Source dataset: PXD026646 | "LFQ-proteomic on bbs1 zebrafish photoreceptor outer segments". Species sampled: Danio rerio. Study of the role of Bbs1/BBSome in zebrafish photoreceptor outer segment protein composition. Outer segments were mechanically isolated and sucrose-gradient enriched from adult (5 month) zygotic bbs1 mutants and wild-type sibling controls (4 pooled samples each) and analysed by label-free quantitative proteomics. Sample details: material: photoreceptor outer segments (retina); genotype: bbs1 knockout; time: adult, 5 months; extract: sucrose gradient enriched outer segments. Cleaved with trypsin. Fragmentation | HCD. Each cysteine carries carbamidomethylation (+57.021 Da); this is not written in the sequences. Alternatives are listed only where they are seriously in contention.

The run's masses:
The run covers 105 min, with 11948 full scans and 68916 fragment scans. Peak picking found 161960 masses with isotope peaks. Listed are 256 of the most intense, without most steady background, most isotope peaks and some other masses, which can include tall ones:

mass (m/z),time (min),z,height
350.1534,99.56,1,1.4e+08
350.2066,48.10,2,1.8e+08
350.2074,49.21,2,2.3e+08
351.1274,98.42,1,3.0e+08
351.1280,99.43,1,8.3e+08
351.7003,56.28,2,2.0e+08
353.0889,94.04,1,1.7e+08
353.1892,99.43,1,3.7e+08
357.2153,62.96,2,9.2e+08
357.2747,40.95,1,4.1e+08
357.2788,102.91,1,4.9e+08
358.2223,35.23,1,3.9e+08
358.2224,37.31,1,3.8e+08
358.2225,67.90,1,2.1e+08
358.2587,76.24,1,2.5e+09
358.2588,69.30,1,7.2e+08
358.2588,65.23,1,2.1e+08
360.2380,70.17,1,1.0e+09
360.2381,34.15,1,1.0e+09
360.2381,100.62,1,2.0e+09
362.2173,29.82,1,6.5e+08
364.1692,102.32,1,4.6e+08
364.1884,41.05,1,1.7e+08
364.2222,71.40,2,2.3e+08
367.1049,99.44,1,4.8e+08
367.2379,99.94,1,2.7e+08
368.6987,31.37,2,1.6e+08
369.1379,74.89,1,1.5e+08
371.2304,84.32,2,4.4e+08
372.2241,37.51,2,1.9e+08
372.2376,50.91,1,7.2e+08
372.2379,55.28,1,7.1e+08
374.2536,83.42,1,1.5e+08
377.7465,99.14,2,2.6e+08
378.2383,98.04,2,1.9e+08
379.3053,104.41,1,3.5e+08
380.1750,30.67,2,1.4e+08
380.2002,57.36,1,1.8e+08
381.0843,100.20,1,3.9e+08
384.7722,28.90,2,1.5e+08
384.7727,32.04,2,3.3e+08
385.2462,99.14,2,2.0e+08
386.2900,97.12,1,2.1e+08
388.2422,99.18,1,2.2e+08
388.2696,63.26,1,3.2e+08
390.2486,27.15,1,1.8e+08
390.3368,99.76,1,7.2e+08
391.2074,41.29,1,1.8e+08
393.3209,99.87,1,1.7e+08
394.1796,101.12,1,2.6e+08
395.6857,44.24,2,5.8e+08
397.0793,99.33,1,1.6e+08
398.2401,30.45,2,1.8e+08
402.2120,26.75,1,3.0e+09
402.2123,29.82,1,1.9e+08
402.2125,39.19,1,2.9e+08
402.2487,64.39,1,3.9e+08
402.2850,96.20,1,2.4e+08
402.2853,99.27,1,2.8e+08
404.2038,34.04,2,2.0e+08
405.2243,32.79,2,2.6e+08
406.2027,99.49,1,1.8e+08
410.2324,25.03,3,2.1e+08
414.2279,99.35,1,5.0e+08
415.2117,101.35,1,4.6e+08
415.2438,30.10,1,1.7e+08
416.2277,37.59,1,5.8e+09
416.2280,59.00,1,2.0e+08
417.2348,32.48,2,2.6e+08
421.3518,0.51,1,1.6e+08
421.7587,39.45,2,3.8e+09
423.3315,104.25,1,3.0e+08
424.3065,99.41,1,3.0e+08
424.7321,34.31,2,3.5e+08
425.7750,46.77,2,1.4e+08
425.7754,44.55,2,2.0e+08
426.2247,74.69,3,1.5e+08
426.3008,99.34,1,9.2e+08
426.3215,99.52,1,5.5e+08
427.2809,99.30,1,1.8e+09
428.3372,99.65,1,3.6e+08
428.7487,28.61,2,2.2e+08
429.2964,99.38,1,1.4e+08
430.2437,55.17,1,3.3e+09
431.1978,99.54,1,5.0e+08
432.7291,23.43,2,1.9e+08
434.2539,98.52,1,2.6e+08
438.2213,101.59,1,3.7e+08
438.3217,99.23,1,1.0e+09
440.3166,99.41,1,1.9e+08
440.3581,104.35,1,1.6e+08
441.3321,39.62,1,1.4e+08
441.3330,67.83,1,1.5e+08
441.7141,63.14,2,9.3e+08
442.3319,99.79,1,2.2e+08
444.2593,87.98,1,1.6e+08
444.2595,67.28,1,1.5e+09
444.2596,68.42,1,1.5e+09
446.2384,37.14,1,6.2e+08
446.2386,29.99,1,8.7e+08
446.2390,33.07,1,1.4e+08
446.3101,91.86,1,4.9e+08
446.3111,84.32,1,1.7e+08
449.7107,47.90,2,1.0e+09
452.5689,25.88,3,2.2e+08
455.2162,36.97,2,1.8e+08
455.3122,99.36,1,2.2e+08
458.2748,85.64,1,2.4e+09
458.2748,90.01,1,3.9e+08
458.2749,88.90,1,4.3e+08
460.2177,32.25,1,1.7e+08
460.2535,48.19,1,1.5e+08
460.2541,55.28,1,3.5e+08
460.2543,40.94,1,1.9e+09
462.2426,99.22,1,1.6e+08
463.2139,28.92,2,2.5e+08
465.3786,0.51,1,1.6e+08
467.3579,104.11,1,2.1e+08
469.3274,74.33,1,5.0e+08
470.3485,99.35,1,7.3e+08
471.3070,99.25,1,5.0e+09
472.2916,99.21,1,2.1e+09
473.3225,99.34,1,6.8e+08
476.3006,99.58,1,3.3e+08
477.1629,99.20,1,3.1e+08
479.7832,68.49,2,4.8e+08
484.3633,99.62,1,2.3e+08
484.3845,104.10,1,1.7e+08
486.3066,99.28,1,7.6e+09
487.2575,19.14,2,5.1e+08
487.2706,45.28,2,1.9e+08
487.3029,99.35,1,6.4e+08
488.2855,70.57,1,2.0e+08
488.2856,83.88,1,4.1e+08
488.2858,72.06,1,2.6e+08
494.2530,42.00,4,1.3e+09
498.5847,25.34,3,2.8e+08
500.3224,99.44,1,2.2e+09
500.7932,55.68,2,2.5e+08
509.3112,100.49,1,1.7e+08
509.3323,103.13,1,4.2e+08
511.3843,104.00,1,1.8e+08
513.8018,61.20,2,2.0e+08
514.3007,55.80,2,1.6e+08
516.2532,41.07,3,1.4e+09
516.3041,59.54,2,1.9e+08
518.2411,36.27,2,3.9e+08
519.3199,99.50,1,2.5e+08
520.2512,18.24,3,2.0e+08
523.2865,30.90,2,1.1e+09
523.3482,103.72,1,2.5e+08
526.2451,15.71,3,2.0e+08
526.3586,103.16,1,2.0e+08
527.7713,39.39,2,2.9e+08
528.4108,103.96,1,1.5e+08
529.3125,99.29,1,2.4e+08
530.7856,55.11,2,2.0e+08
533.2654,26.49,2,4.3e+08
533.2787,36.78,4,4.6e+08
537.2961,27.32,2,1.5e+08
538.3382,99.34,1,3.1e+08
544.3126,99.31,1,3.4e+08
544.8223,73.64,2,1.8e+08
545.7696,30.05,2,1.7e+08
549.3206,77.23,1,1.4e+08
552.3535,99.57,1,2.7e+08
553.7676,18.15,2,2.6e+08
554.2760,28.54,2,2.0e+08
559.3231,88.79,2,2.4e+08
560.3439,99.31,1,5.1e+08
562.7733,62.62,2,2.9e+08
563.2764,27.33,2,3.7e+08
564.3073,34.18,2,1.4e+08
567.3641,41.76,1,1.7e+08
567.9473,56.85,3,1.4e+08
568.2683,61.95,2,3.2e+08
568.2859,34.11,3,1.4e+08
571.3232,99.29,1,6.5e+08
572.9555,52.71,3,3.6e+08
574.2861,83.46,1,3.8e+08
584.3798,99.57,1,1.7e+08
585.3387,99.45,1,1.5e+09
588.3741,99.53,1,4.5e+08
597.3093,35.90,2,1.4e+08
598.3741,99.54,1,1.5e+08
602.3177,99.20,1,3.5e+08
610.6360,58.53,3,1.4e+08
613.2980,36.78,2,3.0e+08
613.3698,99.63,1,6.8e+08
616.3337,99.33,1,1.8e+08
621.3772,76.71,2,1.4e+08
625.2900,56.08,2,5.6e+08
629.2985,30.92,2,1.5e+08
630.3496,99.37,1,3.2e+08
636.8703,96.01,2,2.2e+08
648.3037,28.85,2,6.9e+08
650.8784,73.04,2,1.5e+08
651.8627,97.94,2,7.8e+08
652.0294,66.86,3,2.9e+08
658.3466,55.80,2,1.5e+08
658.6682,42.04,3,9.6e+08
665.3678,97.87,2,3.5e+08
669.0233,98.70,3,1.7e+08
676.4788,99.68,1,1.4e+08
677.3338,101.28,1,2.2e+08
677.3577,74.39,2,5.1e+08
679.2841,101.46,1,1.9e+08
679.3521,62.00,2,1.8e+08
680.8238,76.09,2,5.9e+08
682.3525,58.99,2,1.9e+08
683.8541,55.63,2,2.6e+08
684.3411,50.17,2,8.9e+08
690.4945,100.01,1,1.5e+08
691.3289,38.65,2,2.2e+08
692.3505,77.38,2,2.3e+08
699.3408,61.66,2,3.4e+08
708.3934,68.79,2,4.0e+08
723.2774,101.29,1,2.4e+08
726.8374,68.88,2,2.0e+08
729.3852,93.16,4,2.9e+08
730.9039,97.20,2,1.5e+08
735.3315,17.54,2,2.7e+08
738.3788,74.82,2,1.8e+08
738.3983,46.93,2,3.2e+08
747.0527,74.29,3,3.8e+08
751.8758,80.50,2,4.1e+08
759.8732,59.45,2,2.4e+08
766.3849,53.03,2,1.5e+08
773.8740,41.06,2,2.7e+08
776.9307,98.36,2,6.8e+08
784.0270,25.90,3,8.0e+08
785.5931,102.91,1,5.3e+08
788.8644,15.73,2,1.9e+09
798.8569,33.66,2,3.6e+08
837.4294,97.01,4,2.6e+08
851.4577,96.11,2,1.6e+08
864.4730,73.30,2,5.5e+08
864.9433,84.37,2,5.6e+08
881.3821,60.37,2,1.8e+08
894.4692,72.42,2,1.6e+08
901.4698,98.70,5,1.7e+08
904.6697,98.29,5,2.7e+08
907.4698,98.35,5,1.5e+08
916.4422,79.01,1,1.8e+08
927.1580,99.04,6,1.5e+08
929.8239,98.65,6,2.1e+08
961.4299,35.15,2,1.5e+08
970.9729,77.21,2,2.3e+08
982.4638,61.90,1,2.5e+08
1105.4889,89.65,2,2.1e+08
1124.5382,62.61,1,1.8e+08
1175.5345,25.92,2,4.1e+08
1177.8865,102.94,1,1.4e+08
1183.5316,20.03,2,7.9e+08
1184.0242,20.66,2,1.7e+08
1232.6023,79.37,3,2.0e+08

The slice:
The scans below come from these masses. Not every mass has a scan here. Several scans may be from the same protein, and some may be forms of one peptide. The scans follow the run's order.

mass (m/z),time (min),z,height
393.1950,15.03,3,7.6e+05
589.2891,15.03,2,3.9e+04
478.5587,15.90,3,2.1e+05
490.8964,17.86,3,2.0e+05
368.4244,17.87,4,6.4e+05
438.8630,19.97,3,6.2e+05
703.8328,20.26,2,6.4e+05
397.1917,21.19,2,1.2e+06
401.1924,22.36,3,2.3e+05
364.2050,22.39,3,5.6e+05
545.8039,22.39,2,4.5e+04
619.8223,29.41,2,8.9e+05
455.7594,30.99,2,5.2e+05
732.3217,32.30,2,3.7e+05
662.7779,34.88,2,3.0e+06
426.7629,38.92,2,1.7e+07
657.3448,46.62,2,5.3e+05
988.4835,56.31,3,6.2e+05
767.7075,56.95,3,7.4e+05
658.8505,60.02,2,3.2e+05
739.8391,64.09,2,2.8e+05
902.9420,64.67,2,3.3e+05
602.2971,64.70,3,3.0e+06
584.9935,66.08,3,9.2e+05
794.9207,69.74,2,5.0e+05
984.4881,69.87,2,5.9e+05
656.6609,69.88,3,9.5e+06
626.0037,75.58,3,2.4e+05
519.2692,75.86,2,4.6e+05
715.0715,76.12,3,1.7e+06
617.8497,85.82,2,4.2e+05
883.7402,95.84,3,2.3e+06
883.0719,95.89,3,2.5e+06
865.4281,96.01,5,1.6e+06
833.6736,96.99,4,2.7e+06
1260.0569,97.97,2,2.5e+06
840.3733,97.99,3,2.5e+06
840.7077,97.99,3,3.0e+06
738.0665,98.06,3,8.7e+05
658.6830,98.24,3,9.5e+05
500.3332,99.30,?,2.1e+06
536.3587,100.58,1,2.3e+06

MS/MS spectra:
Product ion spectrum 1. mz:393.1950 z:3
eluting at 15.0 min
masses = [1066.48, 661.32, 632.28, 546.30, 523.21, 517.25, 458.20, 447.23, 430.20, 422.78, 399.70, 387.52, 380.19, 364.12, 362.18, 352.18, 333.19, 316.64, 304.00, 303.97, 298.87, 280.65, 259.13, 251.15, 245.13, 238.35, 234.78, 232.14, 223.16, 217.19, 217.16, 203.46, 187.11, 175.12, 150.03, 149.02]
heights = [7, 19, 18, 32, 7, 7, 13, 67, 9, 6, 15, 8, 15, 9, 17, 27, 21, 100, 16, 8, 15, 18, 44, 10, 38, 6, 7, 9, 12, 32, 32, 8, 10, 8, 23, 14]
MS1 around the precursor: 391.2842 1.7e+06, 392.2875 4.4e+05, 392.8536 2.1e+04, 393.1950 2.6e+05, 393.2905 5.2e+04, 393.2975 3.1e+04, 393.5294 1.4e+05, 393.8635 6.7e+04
Candidates, best first: {"HIEHDVNTGR": 0.99}
Labelled peaks:
| m/z | ion |
|---|---|
| 175.12 | y1 |
| 232.14 | y2 |
| 333.19 | y3 |
| 447.23 | y4 |
| 546.30 | y5 |
| 661.32 | y6 |
| 399.70 | y7(2+) |
| 251.15 | b2 |
| 380.19 | b3 |
| 517.25 | b4 |
| 259.13 | b4(2+) |
| 632.28 | b5 |
| 316.64 | b5(2+) |
| 430.20 | y4-NH3 |
| 362.18 | b3-H2O |
| 223.16 | a2 |
| 387.52 | precursor-NH3(3+) |

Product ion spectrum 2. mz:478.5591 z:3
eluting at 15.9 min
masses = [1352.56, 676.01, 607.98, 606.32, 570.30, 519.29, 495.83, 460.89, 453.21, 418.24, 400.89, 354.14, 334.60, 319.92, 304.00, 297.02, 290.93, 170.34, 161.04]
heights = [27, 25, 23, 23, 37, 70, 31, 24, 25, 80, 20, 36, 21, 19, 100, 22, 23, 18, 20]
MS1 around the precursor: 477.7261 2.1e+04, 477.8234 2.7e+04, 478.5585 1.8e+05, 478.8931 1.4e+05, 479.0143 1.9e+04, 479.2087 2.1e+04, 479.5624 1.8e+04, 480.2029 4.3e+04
Candidates, best first: {"TDHVSSNSSTSVGR": 0.90}
Labelled peaks:
| m/z | ion |
|---|---|
| 418.24 | y4 |
| 519.29 | y5 |
| 606.32 | y6 |
| 354.14 | b3 |
| 453.21 | b4 |

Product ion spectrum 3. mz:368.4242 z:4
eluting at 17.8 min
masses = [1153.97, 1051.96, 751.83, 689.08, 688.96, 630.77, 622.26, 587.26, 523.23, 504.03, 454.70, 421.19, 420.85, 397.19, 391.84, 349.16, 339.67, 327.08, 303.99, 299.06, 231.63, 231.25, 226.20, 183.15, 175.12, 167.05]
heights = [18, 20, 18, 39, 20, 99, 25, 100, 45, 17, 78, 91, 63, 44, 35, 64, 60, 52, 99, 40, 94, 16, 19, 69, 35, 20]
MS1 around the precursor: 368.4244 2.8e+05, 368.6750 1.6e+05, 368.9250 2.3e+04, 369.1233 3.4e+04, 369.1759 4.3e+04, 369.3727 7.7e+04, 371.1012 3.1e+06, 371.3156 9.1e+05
Candidates, best first: {"PLSGAHDDSEMRR": 0.99}
Labelled peaks:
| m/z | ion |
|---|---|
| 175.12 | y1 |
| 231.63 | y3(2+) |
| 339.67 | y5(2+) |
| 397.19 | y6(2+) |
| 454.70 | y7(2+) |
| 523.23 | y8(2+) |
| 349.16 | y8(3+) |
| 587.26 | y10(2+) |
| 391.84 | y10(3+) |
| 630.77 | y11(2+) |
| 420.85 | y11(3+) |
| 622.26 | y11-NH3(2+) |
| 183.15 | a2 |
| 421.19 | y11(3+) 13C |

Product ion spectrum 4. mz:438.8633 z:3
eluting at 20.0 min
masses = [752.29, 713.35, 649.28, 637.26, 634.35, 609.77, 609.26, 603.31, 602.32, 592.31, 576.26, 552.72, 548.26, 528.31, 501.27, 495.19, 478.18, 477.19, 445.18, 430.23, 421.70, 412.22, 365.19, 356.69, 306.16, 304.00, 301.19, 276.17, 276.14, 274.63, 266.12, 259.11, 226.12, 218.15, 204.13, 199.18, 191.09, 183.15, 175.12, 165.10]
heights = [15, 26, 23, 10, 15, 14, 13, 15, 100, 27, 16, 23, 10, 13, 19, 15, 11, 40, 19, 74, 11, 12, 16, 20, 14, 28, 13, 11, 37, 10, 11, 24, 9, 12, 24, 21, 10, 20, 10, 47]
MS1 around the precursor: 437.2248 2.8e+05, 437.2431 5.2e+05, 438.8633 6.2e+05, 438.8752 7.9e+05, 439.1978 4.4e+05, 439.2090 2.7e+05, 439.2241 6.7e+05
Relative to scan 3, this peptide measures about 156.10 Da lighter. Shared peaks include scan 3's y1. Shifted by that mass, divided by the ion's charge: that scan's y8(2+) to 445.18 (y7(2+) here), y11(2+) to 552.72 (y10(2+) here).
Candidates, best first: {"PLSGAHDDSEMR": 0.90}
Labelled peaks:
| m/z | ion |
|---|---|
| 175.12 | y1 |
| 306.16 | y2 |
| 637.26 | y5 |
| 752.29 | y6 |
| 445.18 | y7(2+) |
| 552.72 | y10(2+) |
| 609.26 | y11(2+) |
| 183.15 | a2 |
| 609.77 | y11(2+) 13C |

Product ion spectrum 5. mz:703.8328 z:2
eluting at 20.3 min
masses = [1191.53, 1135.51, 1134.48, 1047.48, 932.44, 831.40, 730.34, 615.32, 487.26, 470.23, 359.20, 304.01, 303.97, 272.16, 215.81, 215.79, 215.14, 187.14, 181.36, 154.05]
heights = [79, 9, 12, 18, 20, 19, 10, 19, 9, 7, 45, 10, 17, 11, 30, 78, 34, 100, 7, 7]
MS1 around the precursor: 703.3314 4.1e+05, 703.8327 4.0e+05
Candidates, best first: {"TLGSDTTDQQPSR at M+1": 0.99}
Labelled peaks:
| m/z | ion |
|---|---|
| 359.20 | y3 |
| 487.26 | y4 |
| 615.32 | y5 |
| 730.34 | y6 |
| 831.40 | y7 |
| 932.44 | y8 |
| 1134.48 | y10 |
| 1191.53 | y11 |
| 215.14 | b2 |
| 272.16 | b3 |
| 1047.48 | b10 |
| 470.23 | y4-NH3 |
| 187.14 | a2 |

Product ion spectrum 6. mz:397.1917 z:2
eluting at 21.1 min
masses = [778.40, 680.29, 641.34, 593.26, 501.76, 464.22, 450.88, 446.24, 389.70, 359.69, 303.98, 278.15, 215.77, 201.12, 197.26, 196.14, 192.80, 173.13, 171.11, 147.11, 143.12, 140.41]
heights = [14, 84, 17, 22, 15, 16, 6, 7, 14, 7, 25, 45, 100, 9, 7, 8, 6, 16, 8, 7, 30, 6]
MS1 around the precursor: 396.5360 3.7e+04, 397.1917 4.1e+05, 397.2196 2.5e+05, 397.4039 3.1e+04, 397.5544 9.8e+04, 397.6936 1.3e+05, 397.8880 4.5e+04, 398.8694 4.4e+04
Candidates, best first: {"LSEEGMK": 0.50, "ISEEGMK": 0.50}
I/L variants: identical fragment masses.
Labelled peaks (best match):
| m/z | ion |
|---|---|
| 147.11 | y1 |
| 278.15 | y2 |
| 464.22 | y4 |
| 593.26 | y5 |
| 680.29 | y6 |
| 201.12 | b2 |
| 173.13 | a2 |

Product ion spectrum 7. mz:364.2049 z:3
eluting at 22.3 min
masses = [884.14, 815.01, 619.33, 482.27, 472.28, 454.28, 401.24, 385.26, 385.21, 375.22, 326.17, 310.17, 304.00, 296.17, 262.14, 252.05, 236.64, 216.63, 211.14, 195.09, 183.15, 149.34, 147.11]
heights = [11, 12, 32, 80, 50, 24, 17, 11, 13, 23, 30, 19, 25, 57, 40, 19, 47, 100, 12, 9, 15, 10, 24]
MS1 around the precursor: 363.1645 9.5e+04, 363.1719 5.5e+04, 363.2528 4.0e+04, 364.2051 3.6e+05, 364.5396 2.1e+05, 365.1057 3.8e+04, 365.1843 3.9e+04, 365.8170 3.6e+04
Candidates, best first: {"DRPLHPLDK": 0.99}
Labelled peaks:
| m/z | ion |
|---|---|
| 147.11 | y1 |
| 262.14 | y2 |
| 375.22 | y3 |
| 472.28 | y4 |
| 236.64 | y4(2+) |
| 482.27 | b4 |
| 619.33 | b5 |
| 310.17 | b5(2+) |
| 401.24 | y7-H2O(2+) |
| 454.28 | a4 |
| 183.15 | internal PL-CO |
| 211.14 | internal PL |
| 326.17 | internal PLD |

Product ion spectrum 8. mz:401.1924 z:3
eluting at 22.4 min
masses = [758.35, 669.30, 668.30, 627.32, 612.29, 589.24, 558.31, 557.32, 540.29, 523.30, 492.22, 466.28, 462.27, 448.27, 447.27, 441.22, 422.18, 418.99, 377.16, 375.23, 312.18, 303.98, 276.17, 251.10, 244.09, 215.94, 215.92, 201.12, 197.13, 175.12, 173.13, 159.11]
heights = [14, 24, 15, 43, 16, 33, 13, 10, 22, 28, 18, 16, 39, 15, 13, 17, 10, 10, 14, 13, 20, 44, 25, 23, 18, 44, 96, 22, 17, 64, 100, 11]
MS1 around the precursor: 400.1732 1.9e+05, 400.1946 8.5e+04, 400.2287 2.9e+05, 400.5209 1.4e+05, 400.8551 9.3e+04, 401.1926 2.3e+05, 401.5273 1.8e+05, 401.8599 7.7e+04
Candidates, best first: {"TVENMSVEHR": 0.99}
Labelled peaks:
| m/z | ion |
|---|---|
| 175.12 | y1 |
| 312.18 | y2 |
| 441.22 | y3 |
| 540.29 | y4 |
| 627.32 | y5 |
| 758.35 | y6 |
| 201.12 | b2 |
| 492.22 | y8-H2O(2+) |
| 173.13 | a2 |

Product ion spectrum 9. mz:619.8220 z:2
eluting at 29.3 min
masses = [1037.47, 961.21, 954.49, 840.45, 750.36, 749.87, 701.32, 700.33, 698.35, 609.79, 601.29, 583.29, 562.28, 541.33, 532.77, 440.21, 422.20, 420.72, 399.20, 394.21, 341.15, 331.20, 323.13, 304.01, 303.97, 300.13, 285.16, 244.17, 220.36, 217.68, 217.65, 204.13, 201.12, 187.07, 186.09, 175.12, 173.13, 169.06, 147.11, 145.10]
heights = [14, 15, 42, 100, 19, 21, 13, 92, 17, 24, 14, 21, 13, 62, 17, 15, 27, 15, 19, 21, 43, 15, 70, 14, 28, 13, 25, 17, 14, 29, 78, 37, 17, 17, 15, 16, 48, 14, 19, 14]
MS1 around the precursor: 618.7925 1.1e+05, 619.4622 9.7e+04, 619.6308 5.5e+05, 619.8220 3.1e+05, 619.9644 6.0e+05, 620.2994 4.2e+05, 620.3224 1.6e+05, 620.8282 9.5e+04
Candidates, best first: {"VGQNPSDPISPK": 0.99}
Labelled peaks:
| m/z | ion |
|---|---|
| 147.11 | y1 |
| 244.17 | y2 |
| 331.20 | y3 |
| 541.33 | y5 |
| 840.45 | y8 |
| 954.49 | y9 |
| 285.16 | b3 |
| 399.20 | b4 |
| 583.29 | b6 |
| 532.77 | y10-H2O(2+) |

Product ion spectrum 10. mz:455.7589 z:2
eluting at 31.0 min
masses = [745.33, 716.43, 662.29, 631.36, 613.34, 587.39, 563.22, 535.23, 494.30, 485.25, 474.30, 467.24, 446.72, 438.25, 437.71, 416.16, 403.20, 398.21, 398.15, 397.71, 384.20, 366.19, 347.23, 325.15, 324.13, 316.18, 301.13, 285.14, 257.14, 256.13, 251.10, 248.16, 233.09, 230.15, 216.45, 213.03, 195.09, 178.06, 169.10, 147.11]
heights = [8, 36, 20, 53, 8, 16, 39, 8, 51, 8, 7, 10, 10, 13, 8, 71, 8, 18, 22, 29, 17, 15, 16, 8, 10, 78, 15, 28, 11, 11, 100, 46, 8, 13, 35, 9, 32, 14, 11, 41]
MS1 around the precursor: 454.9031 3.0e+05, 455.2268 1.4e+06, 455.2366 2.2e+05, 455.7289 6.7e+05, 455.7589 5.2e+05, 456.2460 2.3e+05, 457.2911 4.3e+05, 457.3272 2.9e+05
Candidates, best first: {"GHELSVIR": 0.90}
Labelled peaks:
| m/z | ion |
|---|---|
| 474.30 | y4 |
| 587.39 | y5 |
| 716.43 | y6 |
| 195.09 | b2 |
| 324.13 | b3 |
Another precursor seems to contribute: DYHFVTK/2 at m/z 455.23, with y1 147.11, y2 248.16, y3 347.23, b3 416.16, y4 494.30, b4 563.22, y5 631.36, b5 662.29

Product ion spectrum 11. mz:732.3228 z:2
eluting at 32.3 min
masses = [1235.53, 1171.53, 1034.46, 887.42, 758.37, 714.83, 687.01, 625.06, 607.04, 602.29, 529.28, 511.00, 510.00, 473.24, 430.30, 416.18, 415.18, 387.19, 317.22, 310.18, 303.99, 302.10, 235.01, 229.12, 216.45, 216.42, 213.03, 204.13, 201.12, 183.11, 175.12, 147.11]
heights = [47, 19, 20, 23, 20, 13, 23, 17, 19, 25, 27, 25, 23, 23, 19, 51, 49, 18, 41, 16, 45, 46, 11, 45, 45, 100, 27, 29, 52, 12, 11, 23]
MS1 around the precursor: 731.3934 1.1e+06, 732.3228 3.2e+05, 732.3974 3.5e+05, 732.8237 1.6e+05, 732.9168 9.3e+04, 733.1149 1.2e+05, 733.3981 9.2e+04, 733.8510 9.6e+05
Candidates, best first: {"VEGGSM(+15.99)EGVEYYK": 0.99}
Labelled peaks:
| m/z | ion |
|---|---|
| 147.11 | y1 |
| 310.18 | y2 |
| 473.24 | y3 |
| 602.29 | y4 |
| 758.37 | y6 |
| 887.42 | y7 |
| 1034.46 | y8 |
| 1235.53 | y11 |
| 229.12 | b2 |
| 1171.53 | y11-CH4SO |
| 201.12 | a2 |
| 415.18 | internal EGVE |

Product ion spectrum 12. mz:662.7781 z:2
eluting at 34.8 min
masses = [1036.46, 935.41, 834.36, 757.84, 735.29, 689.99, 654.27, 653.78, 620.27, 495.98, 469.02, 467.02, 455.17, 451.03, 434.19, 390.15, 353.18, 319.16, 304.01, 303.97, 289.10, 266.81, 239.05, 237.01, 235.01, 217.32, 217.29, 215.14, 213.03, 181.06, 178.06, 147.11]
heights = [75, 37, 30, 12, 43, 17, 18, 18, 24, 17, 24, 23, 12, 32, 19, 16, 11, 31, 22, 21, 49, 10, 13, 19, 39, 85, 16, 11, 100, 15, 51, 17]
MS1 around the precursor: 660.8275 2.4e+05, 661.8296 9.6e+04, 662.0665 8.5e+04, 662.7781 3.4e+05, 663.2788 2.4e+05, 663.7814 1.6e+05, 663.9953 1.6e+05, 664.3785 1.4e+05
Candidates, best first: {"CQTTVDWDGDK": 0.99}
Labelled peaks:
| m/z | ion |
|---|---|
| 147.11 | y1 |
| 319.16 | y3 |
| 434.19 | y4 |
| 620.27 | y5 |
| 735.29 | y6 |
| 834.36 | y7 |
| 935.41 | y8 |
| 1036.46 | y9 |
| 289.10 | b2 |
| 390.15 | b3 |
| 653.78 | precursor-H2O(2+) |
| 654.27 | precursor-NH3(2+) |

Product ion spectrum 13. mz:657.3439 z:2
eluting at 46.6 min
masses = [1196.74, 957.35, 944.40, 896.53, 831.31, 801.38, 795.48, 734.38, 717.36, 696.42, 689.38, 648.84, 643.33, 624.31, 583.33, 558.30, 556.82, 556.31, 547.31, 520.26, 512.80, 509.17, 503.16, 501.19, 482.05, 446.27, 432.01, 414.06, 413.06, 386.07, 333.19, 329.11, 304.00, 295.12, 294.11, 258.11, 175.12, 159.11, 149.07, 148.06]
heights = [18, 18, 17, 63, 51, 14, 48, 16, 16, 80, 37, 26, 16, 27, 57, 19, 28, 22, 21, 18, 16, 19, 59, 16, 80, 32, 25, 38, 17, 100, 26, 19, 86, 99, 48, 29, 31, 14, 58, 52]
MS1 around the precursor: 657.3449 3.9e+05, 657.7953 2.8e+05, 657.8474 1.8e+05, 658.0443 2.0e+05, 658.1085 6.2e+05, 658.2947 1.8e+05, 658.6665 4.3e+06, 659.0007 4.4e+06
Candidates, best first: {"DSSGATVLHLASR": 0.99}
Labelled peaks:
| m/z | ion |
|---|---|
| 175.12 | y1 |
| 333.19 | y3 |
| 446.27 | y4 |
| 583.33 | y5 |
| 696.42 | y6 |
| 795.48 | y7 |
| 896.53 | y8 |
| 512.80 | y10(2+) |
| 556.31 | y11(2+) |
| 547.31 | y11-H2O(2+) |
| 329.11 | b4-H2O |
| 501.19 | b6-H2O |
| 556.82 | y11(2+) 13C |

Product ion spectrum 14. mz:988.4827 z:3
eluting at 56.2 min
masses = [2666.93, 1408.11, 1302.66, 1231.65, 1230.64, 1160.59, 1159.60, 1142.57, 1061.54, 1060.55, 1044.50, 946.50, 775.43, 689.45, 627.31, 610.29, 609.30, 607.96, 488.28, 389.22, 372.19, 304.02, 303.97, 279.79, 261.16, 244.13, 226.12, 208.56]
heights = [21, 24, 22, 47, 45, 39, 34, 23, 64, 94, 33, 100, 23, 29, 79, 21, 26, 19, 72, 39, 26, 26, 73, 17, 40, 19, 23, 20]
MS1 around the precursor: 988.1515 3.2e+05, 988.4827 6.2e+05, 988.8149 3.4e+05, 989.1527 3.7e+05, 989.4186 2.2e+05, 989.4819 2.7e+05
Candidates, best first: {"SSPQNLSTSQSSDQLTAAVN(+0.98)GNTSVVQNK": 0.85, "SSPQNLSTSQSSDQLTAAVNGNTSVVQNK at M+1": 0.05}
A deamidated peptide is hard to tell from a heavier isotope of the unmodified one.
Labelled peaks (best match):
| m/z | ion |
|---|---|
| 261.16 | y2 |
| 389.22 | y3 |
| 488.28 | y4 |
| 775.43 | y7 |
| 946.50 | y9 |
| 1061.54 | y10 |
| 1160.59 | y11 |
| 1231.65 | y12 |
| 1302.66 | y13 |
| 627.31 | b6 |
| 372.19 | y3-NH3 |
| 1044.50 | y10-NH3 |
| 1142.57 | y11-H2O |
| 609.30 | b6-H2O |
| 610.29 | b6-NH3 |
| 244.13 | a3 |
| 226.12 | internal PQ |

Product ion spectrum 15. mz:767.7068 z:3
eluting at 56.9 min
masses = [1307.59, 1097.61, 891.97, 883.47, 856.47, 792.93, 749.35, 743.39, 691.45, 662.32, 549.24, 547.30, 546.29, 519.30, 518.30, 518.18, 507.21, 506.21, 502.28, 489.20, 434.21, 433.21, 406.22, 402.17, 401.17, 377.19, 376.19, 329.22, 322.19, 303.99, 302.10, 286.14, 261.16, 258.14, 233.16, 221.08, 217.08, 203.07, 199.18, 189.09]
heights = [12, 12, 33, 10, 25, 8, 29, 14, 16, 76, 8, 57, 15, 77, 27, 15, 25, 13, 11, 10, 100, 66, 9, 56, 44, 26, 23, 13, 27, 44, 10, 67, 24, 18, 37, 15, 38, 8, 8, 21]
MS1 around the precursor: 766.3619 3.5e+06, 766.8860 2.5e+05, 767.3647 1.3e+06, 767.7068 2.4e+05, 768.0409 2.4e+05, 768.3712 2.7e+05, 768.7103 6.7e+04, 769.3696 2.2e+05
Candidates, best first: {"SEEGDPTVATDTGALPVHYAAAK at M+1": 0.90}
Labelled peaks:
| m/z | ion |
|---|---|
| 856.47 | y8 |
| 1097.61 | y11 |
| 743.39 | y15(2+) |
| 792.93 | y16(2+) |
| 891.97 | y18(2+) |
| 217.08 | b2 |
| 518.18 | b5 |
| 883.47 | y18-NH3(2+) |
| 189.09 | a2 |

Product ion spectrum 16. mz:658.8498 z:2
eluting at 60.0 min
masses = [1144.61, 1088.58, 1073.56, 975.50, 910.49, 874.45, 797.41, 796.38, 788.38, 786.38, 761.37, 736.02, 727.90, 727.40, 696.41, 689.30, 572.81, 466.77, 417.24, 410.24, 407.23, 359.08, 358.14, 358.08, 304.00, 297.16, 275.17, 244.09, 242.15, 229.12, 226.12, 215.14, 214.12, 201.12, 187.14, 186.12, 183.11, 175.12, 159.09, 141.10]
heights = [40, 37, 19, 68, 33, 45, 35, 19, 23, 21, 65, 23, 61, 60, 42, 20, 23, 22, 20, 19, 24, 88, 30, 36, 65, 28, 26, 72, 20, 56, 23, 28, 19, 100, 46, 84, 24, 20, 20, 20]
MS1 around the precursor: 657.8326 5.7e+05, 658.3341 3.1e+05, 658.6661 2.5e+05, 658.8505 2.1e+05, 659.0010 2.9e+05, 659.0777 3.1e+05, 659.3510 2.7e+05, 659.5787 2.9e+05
Candidates, best first: {"EVLTLDEEIQK": 0.99}
Labelled peaks:
| m/z | ion |
|---|---|
| 275.17 | y2 |
| 761.37 | y6 |
| 874.45 | y7 |
| 975.50 | y8 |
| 1088.58 | y9 |
| 229.12 | b2 |
| 201.12 | a2 |

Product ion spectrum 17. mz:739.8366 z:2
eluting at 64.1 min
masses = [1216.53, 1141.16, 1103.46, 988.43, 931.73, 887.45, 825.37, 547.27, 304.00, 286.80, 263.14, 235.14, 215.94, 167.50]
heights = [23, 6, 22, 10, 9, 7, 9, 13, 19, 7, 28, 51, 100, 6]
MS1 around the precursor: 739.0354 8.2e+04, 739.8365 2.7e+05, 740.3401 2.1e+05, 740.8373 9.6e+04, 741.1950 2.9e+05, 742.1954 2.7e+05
Candidates, best first: {"YVIDYYDGDIDK": 0.90}
Labelled peaks:
| m/z | ion |
|---|---|
| 547.27 | y5 |
| 825.37 | y7 |
| 988.43 | y8 |
| 1103.46 | y9 |
| 1216.53 | y10 |
| 263.14 | b2 |
| 235.14 | a2 |

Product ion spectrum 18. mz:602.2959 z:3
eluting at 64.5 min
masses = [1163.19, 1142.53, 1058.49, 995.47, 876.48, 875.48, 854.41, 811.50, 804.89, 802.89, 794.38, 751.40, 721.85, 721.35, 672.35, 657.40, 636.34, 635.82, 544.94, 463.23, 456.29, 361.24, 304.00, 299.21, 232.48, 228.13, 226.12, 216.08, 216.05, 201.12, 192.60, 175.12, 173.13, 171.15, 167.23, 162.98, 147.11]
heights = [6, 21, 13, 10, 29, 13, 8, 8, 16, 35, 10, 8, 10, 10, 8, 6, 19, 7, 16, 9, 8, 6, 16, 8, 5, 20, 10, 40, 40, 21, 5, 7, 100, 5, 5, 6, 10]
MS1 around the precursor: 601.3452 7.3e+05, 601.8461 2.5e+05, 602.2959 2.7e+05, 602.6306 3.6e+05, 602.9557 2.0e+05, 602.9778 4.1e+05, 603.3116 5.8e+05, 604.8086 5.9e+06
Candidates, best first: {"SIYGNKFEDENFTLK": 0.99}
Labelled peaks:
| m/z | ion |
|---|---|
| 147.11 | y1 |
| 361.24 | y3 |
| 751.40 | y6 |
| 995.47 | y8 |
| 1142.53 | y9 |
| 635.82 | y10(2+) |
| 721.35 | y12(2+) |
| 802.89 | y13(2+) |
| 201.12 | b2 |
| 173.13 | a2 |
| 463.23 | internal YGNK |
| 721.85 | y12(2+) 13C |

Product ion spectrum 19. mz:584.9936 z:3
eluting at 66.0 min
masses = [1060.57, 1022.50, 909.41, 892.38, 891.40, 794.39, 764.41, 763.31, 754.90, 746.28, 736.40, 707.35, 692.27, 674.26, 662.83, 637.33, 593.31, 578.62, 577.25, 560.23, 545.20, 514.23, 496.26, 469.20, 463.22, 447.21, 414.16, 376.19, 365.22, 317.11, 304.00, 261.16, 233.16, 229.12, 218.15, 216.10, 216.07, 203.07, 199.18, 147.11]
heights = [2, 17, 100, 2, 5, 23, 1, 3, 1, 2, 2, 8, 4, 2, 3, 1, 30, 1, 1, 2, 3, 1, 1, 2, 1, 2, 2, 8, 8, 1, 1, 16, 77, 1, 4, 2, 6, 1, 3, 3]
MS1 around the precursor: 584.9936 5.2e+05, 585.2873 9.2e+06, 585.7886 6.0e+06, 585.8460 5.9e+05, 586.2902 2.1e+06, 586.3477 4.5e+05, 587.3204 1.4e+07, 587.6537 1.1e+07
Candidates, best first: {"LLLEHSPQVVNFQTK": 0.90}
Labelled peaks:
| m/z | ion |
|---|---|
| 147.11 | y1 |
| 637.33 | y5 |
| 736.40 | y6 |
| 1060.57 | y9 |
| 707.35 | y12(2+) |
| 754.90 | y13-H2O(2+) |
| 199.18 | a2 |

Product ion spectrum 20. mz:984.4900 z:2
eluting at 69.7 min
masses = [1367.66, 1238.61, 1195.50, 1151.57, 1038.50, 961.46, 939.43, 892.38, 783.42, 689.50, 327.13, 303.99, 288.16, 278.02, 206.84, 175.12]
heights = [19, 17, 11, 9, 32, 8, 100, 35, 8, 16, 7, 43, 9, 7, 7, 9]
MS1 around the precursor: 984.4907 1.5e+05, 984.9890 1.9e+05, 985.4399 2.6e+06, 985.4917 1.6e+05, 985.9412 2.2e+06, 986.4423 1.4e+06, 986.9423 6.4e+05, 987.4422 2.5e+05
Candidates, best first: {"TSVVDVESLVPTHDEQGR": 0.90}
Labelled peaks:
| m/z | ion |
|---|---|
| 175.12 | y1 |
| 939.43 | y8 |
| 1038.50 | y9 |
| 1151.57 | y10 |
| 1238.61 | y11 |
| 1367.66 | y12 |
| 288.16 | b3 |

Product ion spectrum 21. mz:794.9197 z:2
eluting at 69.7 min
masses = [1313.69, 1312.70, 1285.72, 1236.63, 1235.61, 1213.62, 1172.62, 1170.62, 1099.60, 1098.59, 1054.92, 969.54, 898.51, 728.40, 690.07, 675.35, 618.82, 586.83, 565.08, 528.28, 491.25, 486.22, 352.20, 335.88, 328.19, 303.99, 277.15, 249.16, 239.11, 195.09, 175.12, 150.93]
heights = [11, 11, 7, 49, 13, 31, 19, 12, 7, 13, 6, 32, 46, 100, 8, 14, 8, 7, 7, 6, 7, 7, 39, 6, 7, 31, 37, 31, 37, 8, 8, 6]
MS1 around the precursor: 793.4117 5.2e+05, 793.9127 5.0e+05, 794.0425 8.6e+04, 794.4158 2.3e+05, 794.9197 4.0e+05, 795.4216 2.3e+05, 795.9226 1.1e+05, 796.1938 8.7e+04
Candidates, best first: {"YLVDEAGLPANSLAR": 0.99}
Labelled peaks:
| m/z | ion |
|---|---|
| 175.12 | y1 |
| 728.40 | y7 |
| 898.51 | y9 |
| 969.54 | y10 |
| 1098.59 | y11 |
| 1213.62 | y12 |
| 1312.70 | y13 |
| 277.15 | b2 |
| 491.25 | b4 |
| 249.16 | a2 |
| 328.19 | internal LVD |

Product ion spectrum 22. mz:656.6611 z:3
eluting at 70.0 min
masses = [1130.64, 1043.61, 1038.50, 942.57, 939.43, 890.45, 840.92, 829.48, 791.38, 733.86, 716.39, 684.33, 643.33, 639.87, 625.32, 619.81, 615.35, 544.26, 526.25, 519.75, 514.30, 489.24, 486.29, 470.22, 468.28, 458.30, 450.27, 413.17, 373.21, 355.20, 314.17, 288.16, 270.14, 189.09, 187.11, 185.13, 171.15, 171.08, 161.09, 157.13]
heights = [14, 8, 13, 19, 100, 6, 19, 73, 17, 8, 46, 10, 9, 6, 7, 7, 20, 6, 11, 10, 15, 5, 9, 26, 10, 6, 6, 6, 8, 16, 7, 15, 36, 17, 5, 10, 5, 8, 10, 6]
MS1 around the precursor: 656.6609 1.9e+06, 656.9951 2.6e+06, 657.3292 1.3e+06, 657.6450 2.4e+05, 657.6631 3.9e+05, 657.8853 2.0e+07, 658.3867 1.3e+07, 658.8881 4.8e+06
Same neutral mass as scan 20, at another charge and at about the same time. The peaks in common include that scan's b3, y8 and y9.
Candidates, best first: {"TSVVDVESLVPTHDEQGR": 0.99}
Labelled peaks:
| m/z | ion |
|---|---|
| 489.24 | y4 |
| 939.43 | y8 |
| 470.22 | y8(2+) |
| 1038.50 | y9 |
| 519.75 | y9(2+) |
| 619.81 | y11(2+) |
| 684.33 | y12(2+) |
| 733.86 | y13(2+) |
| 791.38 | y14(2+) |
| 840.92 | y15(2+) |
| 890.45 | y16(2+) |
| 189.09 | b2 |
| 288.16 | b3 |
| 171.08 | b2-H2O |
| 270.14 | b3-H2O |
| 161.09 | a2 |
| 187.11 | internal SV |
| 314.17 | internal VVD |

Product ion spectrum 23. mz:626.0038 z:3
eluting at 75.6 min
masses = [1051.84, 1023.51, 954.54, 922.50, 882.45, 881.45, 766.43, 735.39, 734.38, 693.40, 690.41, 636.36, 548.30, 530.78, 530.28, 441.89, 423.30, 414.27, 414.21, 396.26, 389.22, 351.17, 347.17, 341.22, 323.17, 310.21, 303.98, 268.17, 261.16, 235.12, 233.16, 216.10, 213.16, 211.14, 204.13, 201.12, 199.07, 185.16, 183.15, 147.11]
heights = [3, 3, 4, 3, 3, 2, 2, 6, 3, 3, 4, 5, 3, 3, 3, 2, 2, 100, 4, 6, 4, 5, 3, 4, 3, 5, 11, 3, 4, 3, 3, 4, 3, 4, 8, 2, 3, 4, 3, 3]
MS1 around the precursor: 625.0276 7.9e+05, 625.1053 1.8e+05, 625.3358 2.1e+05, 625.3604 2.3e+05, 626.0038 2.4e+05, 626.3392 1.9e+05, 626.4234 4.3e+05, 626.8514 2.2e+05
Candidates, best first: {"TNEFIVIHNGIITNYK": 0.90}
Labelled peaks:
| m/z | ion |
|---|---|
| 147.11 | y1 |
| 922.50 | y8 |
| 530.28 | y9(2+) |
| 636.36 | y11(2+) |
| 766.43 | y13(2+) |
| 216.10 | b2 |
| 199.07 | b2-NH3 |
| 530.78 | y9(2+) 13C |

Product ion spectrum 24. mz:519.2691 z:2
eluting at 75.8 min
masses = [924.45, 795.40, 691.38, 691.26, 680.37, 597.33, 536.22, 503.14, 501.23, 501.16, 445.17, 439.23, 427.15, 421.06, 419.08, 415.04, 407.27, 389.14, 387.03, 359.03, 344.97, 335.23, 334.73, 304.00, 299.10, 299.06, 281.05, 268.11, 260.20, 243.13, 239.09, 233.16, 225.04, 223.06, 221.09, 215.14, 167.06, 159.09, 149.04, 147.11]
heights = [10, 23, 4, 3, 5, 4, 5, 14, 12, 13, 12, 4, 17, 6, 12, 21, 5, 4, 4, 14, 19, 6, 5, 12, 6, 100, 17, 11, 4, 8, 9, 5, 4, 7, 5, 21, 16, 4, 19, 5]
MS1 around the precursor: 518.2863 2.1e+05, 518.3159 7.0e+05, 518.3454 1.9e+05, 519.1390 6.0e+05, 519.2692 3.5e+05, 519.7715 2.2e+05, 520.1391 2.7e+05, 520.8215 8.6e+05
Candidates, best first: {"LEDSWFIK": 0.99}
Labelled peaks:
| m/z | ion |
|---|---|
| 147.11 | y1 |
| 260.20 | y2 |
| 407.27 | y3 |
| 680.37 | y5 |
| 795.40 | y6 |
| 924.45 | y7 |
| 243.13 | b2 |
| 215.14 | a2 |
| 159.09 | Imm-W |

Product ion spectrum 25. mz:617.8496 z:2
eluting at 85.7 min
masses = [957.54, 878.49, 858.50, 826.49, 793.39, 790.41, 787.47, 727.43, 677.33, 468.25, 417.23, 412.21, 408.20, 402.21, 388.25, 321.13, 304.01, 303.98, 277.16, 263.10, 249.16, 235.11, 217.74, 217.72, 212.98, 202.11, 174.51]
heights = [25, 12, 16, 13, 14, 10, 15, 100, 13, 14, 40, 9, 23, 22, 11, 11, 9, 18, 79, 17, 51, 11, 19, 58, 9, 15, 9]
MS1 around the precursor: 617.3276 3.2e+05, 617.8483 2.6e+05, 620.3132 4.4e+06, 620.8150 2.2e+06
Candidates, best first: {"LYMVPLEQLK at M+1": 0.65, "anything else": 0.35}
Labelled peaks:
| m/z | ion |
|---|---|
| 388.25 | y3 |
| 727.43 | y6 |
| 957.54 | y8 |
| 277.16 | b2 |
| 408.20 | b3 |
| 249.16 | a2 |
| 468.25 | internal PLEQ |

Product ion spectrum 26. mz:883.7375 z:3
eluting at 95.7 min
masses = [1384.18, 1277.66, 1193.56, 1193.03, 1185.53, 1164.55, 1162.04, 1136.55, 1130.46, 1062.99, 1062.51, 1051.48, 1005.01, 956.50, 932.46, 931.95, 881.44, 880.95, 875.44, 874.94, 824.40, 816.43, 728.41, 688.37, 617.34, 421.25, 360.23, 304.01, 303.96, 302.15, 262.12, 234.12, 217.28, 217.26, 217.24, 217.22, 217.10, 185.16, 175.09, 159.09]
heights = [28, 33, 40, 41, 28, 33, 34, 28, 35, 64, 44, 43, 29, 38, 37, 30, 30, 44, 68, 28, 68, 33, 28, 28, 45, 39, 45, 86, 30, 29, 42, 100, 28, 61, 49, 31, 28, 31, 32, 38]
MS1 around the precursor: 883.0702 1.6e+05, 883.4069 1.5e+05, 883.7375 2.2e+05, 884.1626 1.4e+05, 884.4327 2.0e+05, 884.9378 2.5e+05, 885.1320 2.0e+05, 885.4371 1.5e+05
Candidates, best first: {"NFDM(+15.99)DFTLGQEFTEDLGPVDGRK at M+2": 0.90}
Labelled peaks:
| m/z | ion |
|---|---|
| 360.23 | y3 |
| 728.41 | y7 |
| 421.25 | y8(2+) |
| 824.40 | y15(2+) |
| 880.95 | y16(2+) |
| 1005.01 | y18(2+) |
| 1062.51 | y19(2+) |
| 1193.56 | y21(2+) |
| 262.12 | b2 |
| 234.12 | a2 |

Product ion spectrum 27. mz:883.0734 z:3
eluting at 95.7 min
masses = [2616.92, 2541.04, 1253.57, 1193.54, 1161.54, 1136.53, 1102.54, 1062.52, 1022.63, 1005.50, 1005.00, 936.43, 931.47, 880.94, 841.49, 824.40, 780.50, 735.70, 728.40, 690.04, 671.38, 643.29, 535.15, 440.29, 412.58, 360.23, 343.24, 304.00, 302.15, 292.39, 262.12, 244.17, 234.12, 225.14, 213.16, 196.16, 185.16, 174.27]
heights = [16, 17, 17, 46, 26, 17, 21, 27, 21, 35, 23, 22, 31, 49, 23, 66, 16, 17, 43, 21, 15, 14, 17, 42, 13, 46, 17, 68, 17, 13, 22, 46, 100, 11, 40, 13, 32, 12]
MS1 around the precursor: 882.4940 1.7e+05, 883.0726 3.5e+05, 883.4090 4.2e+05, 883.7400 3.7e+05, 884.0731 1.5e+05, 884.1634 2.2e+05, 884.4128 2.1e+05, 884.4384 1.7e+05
Candidates, best first: {"NFDM(+15.99)DFTLGQEFTEDLGPVDGRK": 0.90}
Labelled peaks:
| m/z | ion |
|---|---|
| 360.23 | y3 |
| 671.38 | y6 |
| 728.40 | y7 |
| 841.49 | y8 |
| 824.40 | y15(2+) |
| 880.94 | y16(2+) |
| 931.47 | y17(2+) |
| 1005.00 | y18(2+) |
| 1062.52 | y19(2+) |
| 1193.54 | y21(2+) |
| 262.12 | b2 |
| 1161.54 | y21-CH4SO(2+) |
| 234.12 | a2 |
| 1005.50 | y18(2+) 13C |

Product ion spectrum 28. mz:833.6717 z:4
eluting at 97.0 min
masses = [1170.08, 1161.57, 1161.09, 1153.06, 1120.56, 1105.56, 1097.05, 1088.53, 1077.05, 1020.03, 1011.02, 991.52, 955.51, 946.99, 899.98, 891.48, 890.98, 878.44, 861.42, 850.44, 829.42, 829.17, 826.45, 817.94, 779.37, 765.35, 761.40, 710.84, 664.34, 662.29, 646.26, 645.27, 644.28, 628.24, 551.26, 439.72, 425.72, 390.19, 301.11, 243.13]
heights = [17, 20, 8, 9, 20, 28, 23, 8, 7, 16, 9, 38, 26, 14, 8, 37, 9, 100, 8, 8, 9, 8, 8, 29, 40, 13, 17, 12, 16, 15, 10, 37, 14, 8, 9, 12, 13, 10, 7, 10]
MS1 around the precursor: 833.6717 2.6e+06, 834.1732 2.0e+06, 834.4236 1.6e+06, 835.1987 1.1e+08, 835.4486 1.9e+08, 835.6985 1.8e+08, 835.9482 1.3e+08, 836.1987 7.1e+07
Candidates, best first: unassigned

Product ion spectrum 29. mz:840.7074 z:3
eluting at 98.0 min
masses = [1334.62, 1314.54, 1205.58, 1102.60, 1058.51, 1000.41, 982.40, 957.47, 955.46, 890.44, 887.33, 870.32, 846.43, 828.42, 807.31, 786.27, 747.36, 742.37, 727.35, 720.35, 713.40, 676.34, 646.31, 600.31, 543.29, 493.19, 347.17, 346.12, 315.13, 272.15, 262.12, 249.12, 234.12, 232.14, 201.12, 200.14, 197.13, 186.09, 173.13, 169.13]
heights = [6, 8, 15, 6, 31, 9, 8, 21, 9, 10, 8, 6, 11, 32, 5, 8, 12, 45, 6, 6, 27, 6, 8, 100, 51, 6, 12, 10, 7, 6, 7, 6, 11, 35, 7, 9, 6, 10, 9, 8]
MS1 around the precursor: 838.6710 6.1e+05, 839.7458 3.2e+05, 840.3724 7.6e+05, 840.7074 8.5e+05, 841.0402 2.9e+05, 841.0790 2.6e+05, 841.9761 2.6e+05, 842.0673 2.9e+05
Candidates, best first: {"NFDM(+15.99)DFTLGQEFTEDLGPVDGR at M+1": 0.99}
Labelled peaks:
| m/z | ion |
|---|---|
| 232.14 | y2 |
| 347.17 | y3 |
| 543.29 | y5 |
| 272.15 | y5(2+) |
| 600.31 | y6 |
| 713.40 | y7 |
| 828.42 | y8 |
| 957.47 | y9 |
| 1058.51 | y10 |
| 1205.58 | y11 |
| 1334.62 | y12 |
| 262.12 | b2 |
| 786.27 | b6 |
| 887.33 | b7 |
| 1000.41 | b8 |
| 1314.54 | b11 |
| 982.40 | b8-H2O |
| 234.12 | a2 |
| 169.13 | internal PV-CO |
| 186.09 | internal GQ |
| 197.13 | internal PV |
| 249.12 | internal FT |
| 315.13 | internal GQE |
| 346.12 | internal TED |
| 493.19 | internal FTED |

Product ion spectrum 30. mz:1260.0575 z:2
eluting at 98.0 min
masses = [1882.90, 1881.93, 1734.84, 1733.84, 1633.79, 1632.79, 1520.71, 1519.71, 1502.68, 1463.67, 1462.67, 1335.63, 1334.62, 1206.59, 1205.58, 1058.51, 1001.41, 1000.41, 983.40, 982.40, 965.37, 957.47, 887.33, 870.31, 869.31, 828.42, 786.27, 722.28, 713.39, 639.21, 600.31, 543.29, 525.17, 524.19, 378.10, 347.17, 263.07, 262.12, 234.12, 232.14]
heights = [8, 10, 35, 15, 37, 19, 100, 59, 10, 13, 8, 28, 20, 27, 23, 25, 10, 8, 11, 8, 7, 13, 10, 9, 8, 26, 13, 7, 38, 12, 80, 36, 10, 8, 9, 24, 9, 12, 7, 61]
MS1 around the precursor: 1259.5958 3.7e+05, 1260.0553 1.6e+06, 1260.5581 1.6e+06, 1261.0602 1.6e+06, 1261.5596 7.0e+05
Against scan 27, the neutral mass is about 128.10 Da lighter. Recurring here: scan 27's b2. Shifted by that mass: scan 27's y3 to 232.14 (y2 here), y6 to 543.29 (y5 here), y7 to 600.31 (y6 here), y8 to 713.39 (y7 here).
Candidates, best first: {"NFDM(+15.99)DFTLGQEFTEDLGPVDGR": 0.99}
Labelled peaks:
| m/z | ion |
|---|---|
| 232.14 | y2 |
| 347.17 | y3 |
| 543.29 | y5 |
| 600.31 | y6 |
| 713.39 | y7 |
| 828.42 | y8 |
| 957.47 | y9 |
| 1058.51 | y10 |
| 1205.58 | y11 |
| 1334.62 | y12 |
| 1462.67 | y13 |
| 1519.71 | y14 |
| 1632.79 | y15 |
| 1733.84 | y16 |
| 262.12 | b2 |
| 524.19 | b4 |
| 639.21 | b5 |
| 786.27 | b6 |
| 887.33 | b7 |
| 1000.41 | b8 |
| 1502.68 | y14-NH3 |
| 722.28 | b6-CH4SO |
| 869.31 | b7-H2O |
| 982.40 | b8-H2O |
| 234.12 | a2 |
| 263.07 | internal DM(+15.99) |
| 378.10 | internal DM(+15.99)D |
| 525.17 | internal FDM(+15.99)D |
| 870.31 | b7-H2O 13C |
| 1206.59 | y11 13C |
| 1335.63 | y12 13C |
| 1463.67 | y13 13C |
| 1520.71 | y14 13C |
| 1633.79 | y15 13C |

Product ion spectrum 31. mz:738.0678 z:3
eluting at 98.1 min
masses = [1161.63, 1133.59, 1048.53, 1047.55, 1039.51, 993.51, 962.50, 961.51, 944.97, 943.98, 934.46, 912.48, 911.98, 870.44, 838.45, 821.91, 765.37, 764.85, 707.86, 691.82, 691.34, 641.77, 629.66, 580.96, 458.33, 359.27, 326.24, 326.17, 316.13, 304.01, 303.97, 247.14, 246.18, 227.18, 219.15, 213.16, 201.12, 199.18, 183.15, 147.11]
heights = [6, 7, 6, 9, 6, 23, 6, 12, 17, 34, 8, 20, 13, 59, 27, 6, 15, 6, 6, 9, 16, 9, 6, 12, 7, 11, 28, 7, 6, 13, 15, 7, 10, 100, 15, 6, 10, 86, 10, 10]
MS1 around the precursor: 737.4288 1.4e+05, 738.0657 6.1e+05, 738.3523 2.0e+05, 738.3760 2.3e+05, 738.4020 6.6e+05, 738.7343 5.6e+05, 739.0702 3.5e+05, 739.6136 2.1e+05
Candidates, best first: {"ILVFPIDGSHWVNM(+15.99)EVLVK": 0.99}
Labelled peaks:
| m/z | ion |
|---|---|
| 147.11 | y1 |
| 246.18 | y2 |
| 359.27 | y3 |
| 458.33 | y4 |
| 1133.59 | y9 |
| 707.86 | y12(2+) |
| 765.37 | y13(2+) |
| 821.91 | y14(2+) |
| 870.44 | y15(2+) |
| 943.98 | y16(2+) |
| 629.66 | y16(3+) |
| 993.51 | y17(2+) |
| 227.18 | b2 |
| 326.24 | b3 |
| 838.45 | y15-CH4SO(2+) |
| 911.98 | y16-CH4SO(2+) |
| 961.51 | y17-CH4SO(2+) |
| 199.18 | a2 |
| 213.16 | internal LV |
| 219.15 | internal VF-CO |
| 247.14 | internal VF |
| 326.17 | internal PID |
| 912.48 | y16-CH4SO(2+) 13C |

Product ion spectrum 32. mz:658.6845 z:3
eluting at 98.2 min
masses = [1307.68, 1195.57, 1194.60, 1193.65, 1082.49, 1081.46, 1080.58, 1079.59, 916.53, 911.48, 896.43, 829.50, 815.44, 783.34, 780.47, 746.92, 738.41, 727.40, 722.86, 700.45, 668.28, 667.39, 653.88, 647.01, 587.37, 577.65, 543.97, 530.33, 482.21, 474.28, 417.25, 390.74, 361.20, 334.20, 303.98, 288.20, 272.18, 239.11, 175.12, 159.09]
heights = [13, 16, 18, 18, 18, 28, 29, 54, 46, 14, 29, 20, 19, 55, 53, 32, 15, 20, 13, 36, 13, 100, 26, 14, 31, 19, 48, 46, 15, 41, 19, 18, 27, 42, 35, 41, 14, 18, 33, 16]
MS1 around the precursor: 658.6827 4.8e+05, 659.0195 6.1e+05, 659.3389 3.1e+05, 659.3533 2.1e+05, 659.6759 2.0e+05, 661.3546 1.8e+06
Candidates, best first: {"GWTHWLEGNILHLELR": 0.99}
Labelled peaks:
| m/z | ion |
|---|---|
| 175.12 | y1 |
| 288.20 | y2 |
| 417.25 | y3 |
| 530.33 | y4 |
| 667.39 | y5 |
| 334.20 | y5(2+) |
| 780.47 | y6 |
| 390.74 | y6(2+) |
| 1193.65 | y10 |
| 653.88 | y11(2+) |
| 746.92 | y12(2+) |
| 815.44 | y13(2+) |
| 543.97 | y13(3+) |
| 577.65 | y14(3+) |
| 482.21 | b4 |
| 1307.68 | b11 |
| 722.86 | b12(2+) |
| 738.41 | y12-NH3(2+) |
| 239.11 | internal TH |
| 159.09 | Imm-W |
Another precursor seems to contribute: TFHDPNAIYSELILWR/3 at m/z 659.01, with y2 361.20, y3 474.28, y5 700.45, b7 783.34, y6 829.50, b8 896.43, y7 916.53, y8 1079.59

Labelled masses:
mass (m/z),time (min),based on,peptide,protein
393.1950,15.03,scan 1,HIEHDVNTGR,rbp5
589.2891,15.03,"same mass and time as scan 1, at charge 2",HIEHDVNTGR,rbp5
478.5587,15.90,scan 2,TDHVSSNSSTSVGR,vapal
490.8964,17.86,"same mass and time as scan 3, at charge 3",PLSGAHDDSEMRR,vapal
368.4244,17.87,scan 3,PLSGAHDDSEMRR,vapal
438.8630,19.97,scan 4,PLSGAHDDSEMR,vapal
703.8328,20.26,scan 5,TLGSDTTDQQPSR at M+1,espn
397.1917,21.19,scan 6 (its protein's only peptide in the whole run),LSEEGMK (I or L uncertain),Uncharacterized protein (A0AC58GSL8) (rests on one peptide)
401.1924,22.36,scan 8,TVENMSVEHR,espn
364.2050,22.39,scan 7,DRPLHPLDK,ugt5g2
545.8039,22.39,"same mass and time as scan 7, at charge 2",DRPLHPLDK,ugt5g2
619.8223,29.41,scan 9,VGQNPSDPISPK,efnb2a
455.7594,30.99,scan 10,GHELSVIR,ugt5g2
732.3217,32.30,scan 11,VEGGSM(+15.99)EGVEYYK,efnb2a
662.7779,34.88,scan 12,CQTTVDWDGDK,rbp5
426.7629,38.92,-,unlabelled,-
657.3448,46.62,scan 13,DSSGATVLHLASR,espn
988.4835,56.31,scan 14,SSPQNLSTSQSSDQLTAAVN(+0.98)GNTSVVQNK,espn
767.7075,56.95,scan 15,SEEGDPTVATDTGALPVHYAAAK at M+1,espn
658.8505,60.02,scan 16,EVLTLDEEIQK,gfpt1
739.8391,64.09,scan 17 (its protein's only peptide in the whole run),YVIDYYDGDIDK,hccsb (rests on one peptide)
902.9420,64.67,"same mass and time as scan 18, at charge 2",SIYGNKFEDENFTLK,ppiab
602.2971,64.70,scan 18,SIYGNKFEDENFTLK,ppiab
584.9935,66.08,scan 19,LLLEHSPQVVNFQTK,espn
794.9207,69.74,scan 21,YLVDEAGLPANSLAR,espn
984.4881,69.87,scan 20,TSVVDVESLVPTHDEQGR,espn
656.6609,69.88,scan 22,TSVVDVESLVPTHDEQGR,espn
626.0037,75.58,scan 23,TNEFIVIHNGIITNYK,gfpt1
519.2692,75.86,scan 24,LEDSWFIK,ugt5g2
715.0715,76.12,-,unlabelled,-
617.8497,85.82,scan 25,LYMVPLEQLK at M+1 (uncertain),"efnb2a, if the peptide is right"
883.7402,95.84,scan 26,NFDM(+15.99)DFTLGQEFTEDLGPVDGRK at M+2,rbp5
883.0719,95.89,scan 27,NFDM(+15.99)DFTLGQEFTEDLGPVDGRK,rbp5
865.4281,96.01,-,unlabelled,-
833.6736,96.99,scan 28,unlabelled,-
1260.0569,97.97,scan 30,NFDM(+15.99)DFTLGQEFTEDLGPVDGR,rbp5
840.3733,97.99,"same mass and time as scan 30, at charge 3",NFDM(+15.99)DFTLGQEFTEDLGPVDGR,rbp5
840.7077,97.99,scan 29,NFDM(+15.99)DFTLGQEFTEDLGPVDGR at M+1,rbp5
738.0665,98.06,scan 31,ILVFPIDGSHWVNM(+15.99)EVLVK,ugt5g2
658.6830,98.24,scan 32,GWTHWLEGNILHLELR,rbp5
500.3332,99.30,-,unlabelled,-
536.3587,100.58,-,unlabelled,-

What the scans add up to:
- Scans 1, 12, 26, 27, 29, 30 and 32: 5 peptides of Cellular retinol-binding protein type 1 (rbp5, Q6W6P1). These scans cover residues 43-52, 63-96 and 109-124 of its 138 residues.
- Scans 2, 3 and 4: 3 peptides of VAMP (Vesicle-associated membrane protein)-associated protein A, like isoform X1 (vapal, A0AC58GQ68). These scans cover residues 208-220 and 256-269 of its 297 residues.
- Scans 5, 8, 13, 14, 15, 19, 20, 21 and 22: 8 peptides of Espin isoform X1 (espn, A0AC58G7W5). These scans cover residues 54-68, 101-113, 126-148, 156-170, 326-335, 534-546 and 743-789 of its 895 residues.
- Scans 7, 10, 24 and 31: 4 peptides of UDP glucuronosyltransferase 5 family, polypeptide G2 isoform X1 (ugt5g2, A0AC58GK71). These scans cover residues 27-45, 51-66 and 452-460 of its 534 residues.
- Scans 9 and 11: 2 peptides of Ephrin-B2a (efnb2a, O73874). These scans cover residues 62-74 and 161-172 of its 332 residues. Scan 25 may belong here too.
- Scans 16 and 23: 2 peptides of Glutamine--fructose-6-phosphate aminotransferase [isomerizing] 1 isoform X1 (gfpt1, A0AC58G7W6). These scans cover residues 115-130 and 520-530 of its 707 residues.